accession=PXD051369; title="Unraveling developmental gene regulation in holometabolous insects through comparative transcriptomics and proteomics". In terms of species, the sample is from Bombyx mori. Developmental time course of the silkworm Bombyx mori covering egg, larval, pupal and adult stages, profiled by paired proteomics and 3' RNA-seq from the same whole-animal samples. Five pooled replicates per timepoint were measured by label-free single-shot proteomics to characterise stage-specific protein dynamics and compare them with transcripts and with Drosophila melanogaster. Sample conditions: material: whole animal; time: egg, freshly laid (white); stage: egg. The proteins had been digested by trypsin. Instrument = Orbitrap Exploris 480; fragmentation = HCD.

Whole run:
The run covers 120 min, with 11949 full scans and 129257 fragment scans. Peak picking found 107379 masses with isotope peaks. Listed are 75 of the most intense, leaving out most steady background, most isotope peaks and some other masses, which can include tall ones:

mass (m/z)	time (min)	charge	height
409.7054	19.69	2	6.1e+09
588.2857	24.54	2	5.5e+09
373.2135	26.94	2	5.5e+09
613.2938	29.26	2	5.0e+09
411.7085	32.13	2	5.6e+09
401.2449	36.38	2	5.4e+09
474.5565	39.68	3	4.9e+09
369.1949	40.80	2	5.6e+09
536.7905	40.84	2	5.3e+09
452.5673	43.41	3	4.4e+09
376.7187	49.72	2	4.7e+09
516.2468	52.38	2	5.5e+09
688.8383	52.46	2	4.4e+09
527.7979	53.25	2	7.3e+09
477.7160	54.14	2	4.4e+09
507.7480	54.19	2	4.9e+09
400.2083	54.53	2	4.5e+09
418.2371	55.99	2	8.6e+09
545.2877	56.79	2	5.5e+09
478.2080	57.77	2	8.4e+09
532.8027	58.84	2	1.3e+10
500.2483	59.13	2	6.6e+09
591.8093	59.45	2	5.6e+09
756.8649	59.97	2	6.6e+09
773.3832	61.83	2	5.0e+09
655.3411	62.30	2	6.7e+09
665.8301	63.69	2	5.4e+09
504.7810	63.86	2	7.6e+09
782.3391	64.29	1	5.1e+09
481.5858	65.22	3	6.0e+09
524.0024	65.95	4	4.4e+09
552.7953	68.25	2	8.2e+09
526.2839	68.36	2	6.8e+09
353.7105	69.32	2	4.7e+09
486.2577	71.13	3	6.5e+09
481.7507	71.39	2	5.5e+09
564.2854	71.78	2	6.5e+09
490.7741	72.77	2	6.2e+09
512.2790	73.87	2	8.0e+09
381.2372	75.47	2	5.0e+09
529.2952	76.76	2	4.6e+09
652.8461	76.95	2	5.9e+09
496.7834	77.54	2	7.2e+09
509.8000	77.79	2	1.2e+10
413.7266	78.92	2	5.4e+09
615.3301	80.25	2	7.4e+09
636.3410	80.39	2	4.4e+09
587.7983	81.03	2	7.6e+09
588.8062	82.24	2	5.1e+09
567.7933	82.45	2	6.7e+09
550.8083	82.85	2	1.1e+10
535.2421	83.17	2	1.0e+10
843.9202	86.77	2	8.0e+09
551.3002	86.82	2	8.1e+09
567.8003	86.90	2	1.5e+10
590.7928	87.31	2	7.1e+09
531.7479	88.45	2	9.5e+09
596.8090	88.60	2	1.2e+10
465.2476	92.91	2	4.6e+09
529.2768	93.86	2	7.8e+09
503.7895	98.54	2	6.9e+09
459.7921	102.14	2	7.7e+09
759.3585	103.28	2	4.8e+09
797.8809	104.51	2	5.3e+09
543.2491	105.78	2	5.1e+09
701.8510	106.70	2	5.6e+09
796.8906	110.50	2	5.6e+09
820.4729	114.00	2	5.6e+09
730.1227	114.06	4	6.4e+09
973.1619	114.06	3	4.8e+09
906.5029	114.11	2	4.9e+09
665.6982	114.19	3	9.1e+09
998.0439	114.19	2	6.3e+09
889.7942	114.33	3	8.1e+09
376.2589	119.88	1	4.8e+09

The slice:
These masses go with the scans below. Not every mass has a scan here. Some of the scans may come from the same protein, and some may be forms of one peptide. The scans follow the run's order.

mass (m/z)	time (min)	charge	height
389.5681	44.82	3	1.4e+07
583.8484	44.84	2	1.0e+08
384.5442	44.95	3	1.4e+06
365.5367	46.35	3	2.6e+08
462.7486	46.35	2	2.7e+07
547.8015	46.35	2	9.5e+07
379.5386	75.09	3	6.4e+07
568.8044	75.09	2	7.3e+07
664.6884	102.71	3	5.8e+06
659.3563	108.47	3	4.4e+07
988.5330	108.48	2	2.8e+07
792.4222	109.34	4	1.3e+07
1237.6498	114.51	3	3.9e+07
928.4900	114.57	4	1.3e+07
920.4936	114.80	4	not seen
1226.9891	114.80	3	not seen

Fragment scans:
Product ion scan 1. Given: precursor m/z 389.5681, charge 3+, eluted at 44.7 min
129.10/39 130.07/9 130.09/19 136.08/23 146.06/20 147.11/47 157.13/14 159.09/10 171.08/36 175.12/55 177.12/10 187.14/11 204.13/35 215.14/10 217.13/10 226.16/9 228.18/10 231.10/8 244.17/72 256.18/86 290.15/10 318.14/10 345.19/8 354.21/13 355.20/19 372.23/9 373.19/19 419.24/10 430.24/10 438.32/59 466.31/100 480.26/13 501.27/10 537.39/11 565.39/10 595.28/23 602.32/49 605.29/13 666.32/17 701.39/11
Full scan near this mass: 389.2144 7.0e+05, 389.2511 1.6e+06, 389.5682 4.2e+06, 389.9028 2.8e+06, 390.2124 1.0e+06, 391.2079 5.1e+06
Putative IDs:
1. RVPLVTEQPK, probability 99%
From: PLIN (PLIN, B9VTR4)
Marked peaks:
147.11  y1
244.17  y2
372.23  y3
501.27  y4
602.32  y5
701.39  y6
256.18  b2
177.12  b3++
466.31  b4
565.39  b5
129.10  y1-H2O
130.09  y1-NH3
226.16  y2-H2O
354.21  y3-H2O
355.20  y3-NH3
228.18  a2
438.32  a4
537.39  a5
231.10  int TE

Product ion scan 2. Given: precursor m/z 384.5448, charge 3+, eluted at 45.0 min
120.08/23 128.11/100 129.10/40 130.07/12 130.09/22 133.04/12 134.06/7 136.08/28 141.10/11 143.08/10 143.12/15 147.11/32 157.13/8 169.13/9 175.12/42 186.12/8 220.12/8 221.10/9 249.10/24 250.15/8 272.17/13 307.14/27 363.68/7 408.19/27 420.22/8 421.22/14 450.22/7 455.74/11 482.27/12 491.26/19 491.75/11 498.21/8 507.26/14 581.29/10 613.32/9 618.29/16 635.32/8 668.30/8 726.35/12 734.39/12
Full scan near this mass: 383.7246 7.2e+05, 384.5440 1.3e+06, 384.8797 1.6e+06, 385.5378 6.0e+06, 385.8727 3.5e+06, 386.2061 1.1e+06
Putative IDs:
1. VAAAIDH[Carbamidomethyl]LER, probability 60%
2. VAAAID[Carbamidomethyl]HLER, probability 10%
3. VAAAIDHLE[Carbamidomethyl]R, probability 5%
4. something else, probability 25%
The site of the modification is ambiguous.
From: PLIN (PLIN, B9VTR4), if the peptide is right
Marked peaks for the first candidate:
175.12  y1
726.35  y5
363.68  y5++
420.22  y6++
455.74  y7++
491.26  y8++
143.12  a2

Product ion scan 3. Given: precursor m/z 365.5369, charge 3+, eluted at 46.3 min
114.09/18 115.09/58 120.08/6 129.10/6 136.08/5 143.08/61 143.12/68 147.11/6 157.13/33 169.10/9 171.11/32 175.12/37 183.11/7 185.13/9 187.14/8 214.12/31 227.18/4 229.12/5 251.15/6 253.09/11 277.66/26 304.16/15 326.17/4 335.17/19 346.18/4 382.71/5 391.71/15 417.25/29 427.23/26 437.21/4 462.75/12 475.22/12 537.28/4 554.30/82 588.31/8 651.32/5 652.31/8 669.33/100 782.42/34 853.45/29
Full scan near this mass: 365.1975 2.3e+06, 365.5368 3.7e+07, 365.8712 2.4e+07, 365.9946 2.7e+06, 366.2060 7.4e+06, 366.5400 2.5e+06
Putative IDs:
1. VAAAIDHLER, probability 99%
From: PLIN (PLIN, B9VTR4)
Marked peaks:
175.12  y1
304.16  y2
417.25  y3
554.30  y4
277.66  y4++
669.33  y5
335.17  y5++
782.42  y6
391.71  y6++
853.45  y7
427.23  y7++
462.75  y8++
171.11  b2
537.28  y4-NH3
651.32  y5-H2O
652.31  y5-NH3
326.17  y5-H2O++
382.71  y6-H2O++
143.12  a2
115.09  int AA-CO
143.08  int AA
157.13  int AI-CO
185.13  int AI
214.12  int AAA
229.12  int ID
251.15  int HL
253.09  int DH
437.21  int AIDH

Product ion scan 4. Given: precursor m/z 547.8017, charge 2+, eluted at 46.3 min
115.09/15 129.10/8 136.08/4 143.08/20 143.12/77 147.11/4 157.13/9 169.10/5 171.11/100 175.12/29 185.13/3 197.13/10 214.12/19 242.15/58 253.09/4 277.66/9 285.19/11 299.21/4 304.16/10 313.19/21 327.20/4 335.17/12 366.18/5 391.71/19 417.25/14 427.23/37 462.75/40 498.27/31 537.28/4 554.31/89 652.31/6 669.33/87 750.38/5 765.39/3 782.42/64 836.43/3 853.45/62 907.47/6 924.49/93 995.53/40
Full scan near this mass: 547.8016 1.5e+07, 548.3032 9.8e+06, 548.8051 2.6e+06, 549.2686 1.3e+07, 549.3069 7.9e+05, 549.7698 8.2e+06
Same neutral mass as scan 3, in a different charge state and at about the same time. Recurring here: scan 3's y4, y5, y5++, y6, y6++, y7, y7++ and y8++.
Putative IDs:
1. VAAAIDHLER, probability 99%
From: PLIN (PLIN, B9VTR4)
Marked peaks:
175.12  y1
304.16  y2
417.25  y3
554.31  y4
669.33  y5
335.17  y5++
782.42  y6
391.71  y6++
853.45  y7
427.23  y7++
924.49  y8
462.75  y8++
995.53  y9
498.27  y9++
171.11  b2
242.15  b3
313.19  b4
537.28  y4-NH3
652.31  y5-NH3
765.39  y6-NH3
836.43  y7-NH3
907.47  y8-NH3
143.12  a2
285.19  a4
115.09  int AA-CO
143.08  int AA
157.13  int AI-CO
185.13  int AI
214.12  int AAA
253.09  int DH
327.20  int AAAI
366.18  int IDH

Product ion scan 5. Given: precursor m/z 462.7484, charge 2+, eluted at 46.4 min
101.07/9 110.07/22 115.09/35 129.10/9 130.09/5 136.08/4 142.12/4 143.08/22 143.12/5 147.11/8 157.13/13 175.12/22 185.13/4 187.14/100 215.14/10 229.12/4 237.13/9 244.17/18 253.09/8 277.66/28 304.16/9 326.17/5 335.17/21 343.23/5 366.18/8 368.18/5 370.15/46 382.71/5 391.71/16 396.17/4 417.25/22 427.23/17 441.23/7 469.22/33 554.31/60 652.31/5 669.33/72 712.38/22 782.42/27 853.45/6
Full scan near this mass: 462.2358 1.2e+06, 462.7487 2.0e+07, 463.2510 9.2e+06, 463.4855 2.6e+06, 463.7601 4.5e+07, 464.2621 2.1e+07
Relative to scan 4, this peptide measures about 170.11 Da lighter. The two peak together, so the shorter may have broken off the longer in the ion source. Recurring here: that scan's y3, y4, y5, y5++, y6, y6++, y7 and y7++. Moved by the same mass: that scan's b4 to 143.08 (b2 here).
Putative IDs:
1. AAIDHLER, probability 99%
From: PLIN (PLIN, B9VTR4)
Marked peaks:
175.12  y1
304.16  y2
417.25  y3
554.31  y4
277.66  y4++
669.33  y5
335.17  y5++
782.42  y6
391.71  y6++
853.45  y7
427.23  y7++
143.08  b2
652.31  y5-NH3
326.17  y5-H2O++
382.71  y6-H2O++
115.09  a2
157.13  int AI-CO
185.13  int AI
229.12  int ID
253.09  int DH
366.18  int IDH
110.07  immonium H

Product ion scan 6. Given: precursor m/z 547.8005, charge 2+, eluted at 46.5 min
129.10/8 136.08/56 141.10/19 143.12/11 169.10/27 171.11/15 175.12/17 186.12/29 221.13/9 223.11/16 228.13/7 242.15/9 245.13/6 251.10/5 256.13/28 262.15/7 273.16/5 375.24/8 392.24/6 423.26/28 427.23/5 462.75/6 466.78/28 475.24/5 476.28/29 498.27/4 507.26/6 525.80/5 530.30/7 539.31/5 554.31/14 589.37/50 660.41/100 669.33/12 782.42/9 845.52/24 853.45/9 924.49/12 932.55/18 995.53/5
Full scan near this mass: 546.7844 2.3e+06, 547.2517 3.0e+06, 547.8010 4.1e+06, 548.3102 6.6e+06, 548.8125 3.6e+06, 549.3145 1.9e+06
The same precursor as scan 4 and at about the same time. Shared peaks include scan 4's y5, y6, y7, y7++, y8, y8++, y9 and y9++.
Putative IDs:
1. VAAAIDHLER, probability 99%
From: PLIN (PLIN, B9VTR4)
Marked peaks:
175.12  y1
554.31  y4
669.33  y5
782.42  y6
853.45  y7
427.23  y7++
924.49  y8
462.75  y8++
995.53  y9
498.27  y9++
171.11  b2
242.15  b3
143.12  a2

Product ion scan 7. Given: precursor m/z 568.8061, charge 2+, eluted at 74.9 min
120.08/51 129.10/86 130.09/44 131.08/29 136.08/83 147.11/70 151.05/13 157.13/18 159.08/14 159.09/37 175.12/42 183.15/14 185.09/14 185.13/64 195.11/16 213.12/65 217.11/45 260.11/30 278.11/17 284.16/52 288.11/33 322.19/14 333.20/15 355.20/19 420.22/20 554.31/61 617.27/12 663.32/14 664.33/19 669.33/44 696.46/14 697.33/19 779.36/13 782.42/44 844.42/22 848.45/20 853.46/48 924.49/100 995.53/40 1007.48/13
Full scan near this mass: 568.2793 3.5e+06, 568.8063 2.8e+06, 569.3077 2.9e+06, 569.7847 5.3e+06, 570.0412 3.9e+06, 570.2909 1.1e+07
Against scan 3, the neutral mass is about 42.01 Da heavier. Recurring here: scan 3's y1, y4, y5, y6 and y7. Moved by the same mass: scan 3's b2 to 213.12.
Putative IDs:
1. [Acetyl]-VAAAIDHLER, probability 85%
2. something else, probability 15%
From: PLIN (PLIN, B9VTR4)
Marked peaks:
175.12  y1
554.31  y4
669.33  y5
782.42  y6
853.46  y7
924.49  y8
995.53  y9
213.12  b2
284.16  b3
355.20  b4
195.11  b2-H2O
185.13  a2

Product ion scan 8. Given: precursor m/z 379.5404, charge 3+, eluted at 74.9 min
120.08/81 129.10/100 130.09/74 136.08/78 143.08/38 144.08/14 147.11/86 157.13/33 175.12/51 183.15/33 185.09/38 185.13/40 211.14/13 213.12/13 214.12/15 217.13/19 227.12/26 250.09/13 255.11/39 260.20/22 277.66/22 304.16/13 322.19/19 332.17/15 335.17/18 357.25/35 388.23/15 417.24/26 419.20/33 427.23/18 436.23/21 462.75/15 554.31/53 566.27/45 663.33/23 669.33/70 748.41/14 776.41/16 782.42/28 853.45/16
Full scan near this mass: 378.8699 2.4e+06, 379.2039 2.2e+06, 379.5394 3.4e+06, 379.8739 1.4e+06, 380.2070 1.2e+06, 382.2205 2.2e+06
Same neutral mass as scan 7, in a different charge state and at about the same time. Recurring here: scan 7's b2, y1, y4, y5, y6 and y7.
Putative IDs:
1. [Acetyl]-VAAAIDHLER, probability 80%
2. something else, probability 20%
From: PLIN (PLIN, B9VTR4), if the peptide is right
Marked peaks:
175.12  y1
304.16  y2
417.24  y3
554.31  y4
277.66  y4++
669.33  y5
335.17  y5++
782.42  y6
853.45  y7
427.23  y7++
462.75  y8++
213.12  b2
185.13  a2
214.12  int AAA

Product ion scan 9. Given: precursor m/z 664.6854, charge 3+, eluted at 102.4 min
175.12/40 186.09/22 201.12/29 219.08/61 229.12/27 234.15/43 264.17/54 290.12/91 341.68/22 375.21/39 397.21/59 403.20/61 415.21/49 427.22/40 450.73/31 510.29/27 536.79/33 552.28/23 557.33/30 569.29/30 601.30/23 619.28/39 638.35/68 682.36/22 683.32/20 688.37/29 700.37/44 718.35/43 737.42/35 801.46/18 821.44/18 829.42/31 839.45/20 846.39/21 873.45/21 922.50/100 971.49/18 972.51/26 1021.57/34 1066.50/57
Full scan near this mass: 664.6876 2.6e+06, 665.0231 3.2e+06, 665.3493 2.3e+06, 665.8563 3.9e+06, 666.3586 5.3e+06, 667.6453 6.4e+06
Putative IDs:
1. AM[Oxidation]AIPTVEAAVGQVGAIYSK, probability 99%
From: PLIN (PLIN, B9VTR4)
Marked peaks:
234.15  y2
397.21  y3
510.29  y4
638.35  y6
737.42  y7
922.50  y9
1021.57  y10
219.08  b2
290.12  b3
403.20  b4
601.30  b6
700.37  b7
829.42  b8
971.49  b10
682.36  b7-H2O
375.21  a4
186.09  int GQ
201.12  int TV
229.12  int VE
427.22  int PTVE
569.29  int PTVEAA

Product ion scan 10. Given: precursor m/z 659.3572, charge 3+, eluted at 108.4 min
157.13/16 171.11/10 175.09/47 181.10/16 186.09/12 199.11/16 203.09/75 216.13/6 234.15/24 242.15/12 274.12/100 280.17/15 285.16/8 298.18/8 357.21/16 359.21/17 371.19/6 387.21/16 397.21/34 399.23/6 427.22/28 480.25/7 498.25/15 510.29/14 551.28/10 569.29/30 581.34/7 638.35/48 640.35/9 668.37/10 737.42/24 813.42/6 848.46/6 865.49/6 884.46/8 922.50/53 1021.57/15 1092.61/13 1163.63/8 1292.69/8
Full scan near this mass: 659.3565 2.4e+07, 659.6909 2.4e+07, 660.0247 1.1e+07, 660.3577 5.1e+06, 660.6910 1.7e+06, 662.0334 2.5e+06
Relative to scan 9, the neutral mass is about 15.98 Da lighter. Shared peaks include scan 9's y2, y3, y4, y6, y7, y9 and y10. Moved by the same mass: scan 9's b4 to 387.21, b8 to 813.42.
Putative IDs:
1. AMAIPTVEAAVGQVGAIYSK, probability 99%
From: PLIN (PLIN, B9VTR4)
Marked peaks:
234.15  y2
397.21  y3
199.11  y3++
510.29  y4
581.34  y5
638.35  y6
737.42  y7
865.49  y8
922.50  y9
1021.57  y10
1092.61  y11
1163.63  y12
1292.69  y13
203.09  b2
274.12  b3
387.21  b4
813.42  b8
884.46  b9
216.13  y2-H2O
848.46  y8-NH3
175.09  a2
359.21  a4
171.11  int AV
186.09  int GQ
242.15  int AAV
280.17  int PTV-H2O
285.16  int VGQ
298.18  int PTV
371.19  int VEAA
427.22  int PTVE
569.29  int PTVEAA

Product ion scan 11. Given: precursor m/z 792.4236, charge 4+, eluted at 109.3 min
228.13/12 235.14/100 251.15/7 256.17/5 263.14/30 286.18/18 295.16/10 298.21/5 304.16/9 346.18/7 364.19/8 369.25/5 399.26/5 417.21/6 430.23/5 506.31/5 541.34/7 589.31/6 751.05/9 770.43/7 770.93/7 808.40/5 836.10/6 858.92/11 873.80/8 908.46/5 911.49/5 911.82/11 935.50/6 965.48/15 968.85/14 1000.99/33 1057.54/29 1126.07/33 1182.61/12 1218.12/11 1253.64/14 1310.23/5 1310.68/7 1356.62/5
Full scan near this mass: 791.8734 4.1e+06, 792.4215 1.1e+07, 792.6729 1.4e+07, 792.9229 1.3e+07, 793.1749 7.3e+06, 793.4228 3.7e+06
Putative IDs:
1. YVTALLAALHLANVTSLQQQQQADREER, probability 99%
From: a variant or close relative of PLIN (PLIN, B9VTR4)
Marked peaks:
304.16  y2
589.31  y4
295.16  y4++
808.40  y13++
858.92  y14++
908.46  y15++
965.48  y16++
1000.99  y17++
1057.54  y18++
1126.07  y19++
751.05  y19+++
1182.61  y20++
1218.12  y21++
1253.64  y22++
836.10  y22+++
873.80  y23+++
911.49  y24+++
968.85  y26+++
263.14  b2
364.19  b3
346.18  b3-H2O
417.21  b4-H2O
235.14  a2
251.15  int LH
256.17  int LAA
286.18  int TAL
298.21  int ALL
369.25  int ALLA
399.26  int TALL
430.23  int TSLQ
911.82  y24+++ isotope

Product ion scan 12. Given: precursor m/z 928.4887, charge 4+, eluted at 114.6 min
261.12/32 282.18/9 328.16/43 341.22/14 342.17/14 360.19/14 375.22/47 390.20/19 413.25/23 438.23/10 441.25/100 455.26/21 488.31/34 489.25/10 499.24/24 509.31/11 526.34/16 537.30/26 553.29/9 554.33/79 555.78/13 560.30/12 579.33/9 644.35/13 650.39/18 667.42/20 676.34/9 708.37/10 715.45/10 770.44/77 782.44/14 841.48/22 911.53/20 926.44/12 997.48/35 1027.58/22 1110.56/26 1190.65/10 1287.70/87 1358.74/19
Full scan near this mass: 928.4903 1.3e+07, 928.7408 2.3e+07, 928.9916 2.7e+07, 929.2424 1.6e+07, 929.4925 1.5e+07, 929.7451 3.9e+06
Putative IDs:
1. GAHSLLEW[Dioxidation]ALSTAEAGVVLAATTAAPYVSAPLAVGDAK, probability 40%
2. something else, probability 60%
From: PLIN (PLIN, B9VTR4), if the peptide is right
Marked peaks:
390.20  y4
560.30  y6
770.44  y8
841.48  y9
1027.58  y11
1190.65  y12
1287.70  y13
644.35  y13++
1358.74  y14
579.33  b6
708.37  b7
926.44  b8
997.48  b9
499.24  b9++
1110.56  b10
555.78  b10++
676.34  b13-H2O++
261.12  int PY
282.18  int APL
341.22  int LAVG
360.19  int PYV

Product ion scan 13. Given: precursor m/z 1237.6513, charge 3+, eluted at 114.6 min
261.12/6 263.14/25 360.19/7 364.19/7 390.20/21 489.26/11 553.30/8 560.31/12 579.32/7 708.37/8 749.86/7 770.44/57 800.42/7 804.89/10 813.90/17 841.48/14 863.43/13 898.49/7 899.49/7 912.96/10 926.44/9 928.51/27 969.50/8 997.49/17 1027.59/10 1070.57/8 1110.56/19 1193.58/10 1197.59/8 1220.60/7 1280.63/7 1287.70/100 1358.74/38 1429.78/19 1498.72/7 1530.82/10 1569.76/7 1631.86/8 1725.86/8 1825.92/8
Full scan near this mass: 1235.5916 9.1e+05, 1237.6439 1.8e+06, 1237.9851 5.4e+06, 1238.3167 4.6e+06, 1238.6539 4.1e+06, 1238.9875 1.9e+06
Putative IDs:
1. GAHSLLEW[Dioxidation]ALSTAEAGVVLAATTAAPYVSAPLAVGDAK, probability 90%
From: PLIN (PLIN, B9VTR4)
Marked peaks:
390.20  y4
489.26  y5
560.31  y6
770.44  y8
841.48  y9
928.51  y10
1027.59  y11
1287.70  y13
1358.74  y14
1429.78  y15
1530.82  y16
1631.86  y17
579.32  b6
708.37  b7
926.44  b8
997.49  b9
1110.56  b10
1197.59  b11
1498.72  b14
749.86  b14++
1569.76  b15
813.90  b16++
1725.86  b17
863.43  b17++
912.96  b18++
969.50  b19++
1280.63  b12-H2O
804.89  b16-H2O++
261.12  int PY
263.14  int YV
360.19  int PYV
553.30  int PLAVGD

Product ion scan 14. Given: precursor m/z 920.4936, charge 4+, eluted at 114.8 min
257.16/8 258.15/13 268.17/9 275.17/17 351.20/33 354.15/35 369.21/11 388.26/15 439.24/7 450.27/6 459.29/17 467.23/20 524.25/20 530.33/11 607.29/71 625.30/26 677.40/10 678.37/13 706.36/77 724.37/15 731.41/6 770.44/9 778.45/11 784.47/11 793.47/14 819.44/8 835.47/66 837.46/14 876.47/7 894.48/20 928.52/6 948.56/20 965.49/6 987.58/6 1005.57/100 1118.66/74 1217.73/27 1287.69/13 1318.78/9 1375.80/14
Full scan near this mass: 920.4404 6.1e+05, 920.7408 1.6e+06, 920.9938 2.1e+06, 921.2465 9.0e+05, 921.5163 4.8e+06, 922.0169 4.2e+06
Relative to scan 13, the neutral mass is about 31.99 Da lighter. The peaks in common include that scan's y8, y10 and y13. Shifted by that mass: that scan's b9 to 965.49.
Putative IDs:
1. GAHSLLEWALSTAEAGVVLAATTAAPYVSAPLAVGDAK, probability 60%
2. something else, probability 40%
From: PLIN (PLIN, B9VTR4), if the peptide is right
Marked peaks:
770.44  y8
928.52  y10
1287.69  y13
965.49  b9

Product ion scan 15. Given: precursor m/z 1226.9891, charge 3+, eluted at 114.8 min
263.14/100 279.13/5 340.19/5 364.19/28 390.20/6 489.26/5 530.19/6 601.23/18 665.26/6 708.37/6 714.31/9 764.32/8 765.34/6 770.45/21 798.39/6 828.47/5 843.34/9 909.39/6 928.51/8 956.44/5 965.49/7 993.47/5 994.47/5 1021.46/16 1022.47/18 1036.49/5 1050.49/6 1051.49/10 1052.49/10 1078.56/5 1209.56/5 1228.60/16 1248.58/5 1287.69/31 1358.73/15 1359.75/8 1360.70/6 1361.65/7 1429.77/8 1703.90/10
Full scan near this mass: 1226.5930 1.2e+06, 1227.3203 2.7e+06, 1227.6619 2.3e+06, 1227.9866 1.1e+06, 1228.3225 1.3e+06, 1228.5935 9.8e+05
Against scan 13, this peptide measures about 31.99 Da lighter. Shared peaks include scan 13's b7, y4, y5, y8, y10, y13, y14 and y15. Shifted by that mass: that scan's b9 to 965.49, b10 to 1078.56.
Putative IDs:
1. GAHSLLEWALSTAEAGVVLAATTAAPYVSAPLAVGDAK, probability 90%
From: PLIN (PLIN, B9VTR4)
Marked peaks:
390.20  y4
489.26  y5
770.45  y8
928.51  y10
1287.69  y13
1358.73  y14
1429.77  y15
708.37  b7
965.49  b9
1078.56  b10

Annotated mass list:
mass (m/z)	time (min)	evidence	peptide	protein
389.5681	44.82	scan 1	RVPLVTEQPK	PLIN
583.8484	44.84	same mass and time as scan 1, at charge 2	RVPLVTEQPK	PLIN
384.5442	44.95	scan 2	VAAAIDH[Carbamidomethyl]LER (uncertain)	PLIN, if the peptide is right
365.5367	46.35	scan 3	VAAAIDHLER	PLIN
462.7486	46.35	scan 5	AAIDHLER	PLIN
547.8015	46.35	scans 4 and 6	VAAAIDHLER	PLIN
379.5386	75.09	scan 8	[Acetyl]-VAAAIDHLER (uncertain)	PLIN, if the peptide is right
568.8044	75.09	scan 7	[Acetyl]-VAAAIDHLER	PLIN
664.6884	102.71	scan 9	AM[Oxidation]AIPTVEAAVGQVGAIYSK	PLIN
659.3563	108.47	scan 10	AMAIPTVEAAVGQVGAIYSK	PLIN
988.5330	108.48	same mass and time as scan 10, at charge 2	AMAIPTVEAAVGQVGAIYSK	PLIN
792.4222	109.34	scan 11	YVTALLAALHLANVTSLQQQQQADREER	a variant or close relative of PLIN
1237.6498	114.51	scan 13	GAHSLLEW[Dioxidation]ALSTAEAGVVLAATTAAPYVSAPLAVGDAK	PLIN
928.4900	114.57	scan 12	GAHSLLEW[Dioxidation]ALSTAEAGVVLAATTAAPYVSAPLAVGDAK (only a guess)	PLIN, if the peptide is right
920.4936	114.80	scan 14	GAHSLLEWALSTAEAGVVLAATTAAPYVSAPLAVGDAK (uncertain)	PLIN, if the peptide is right
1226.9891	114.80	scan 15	GAHSLLEWALSTAEAGVVLAATTAAPYVSAPLAVGDAK	PLIN

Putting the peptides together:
- Scans 1, 3, 4, 5, 6, 7, 9, 10, 11, 13 and 15: 6 peptides of PLIN (PLIN, B9VTR4) or of its close relatives. Scans 2, 8, 12 and 14 may belong here too.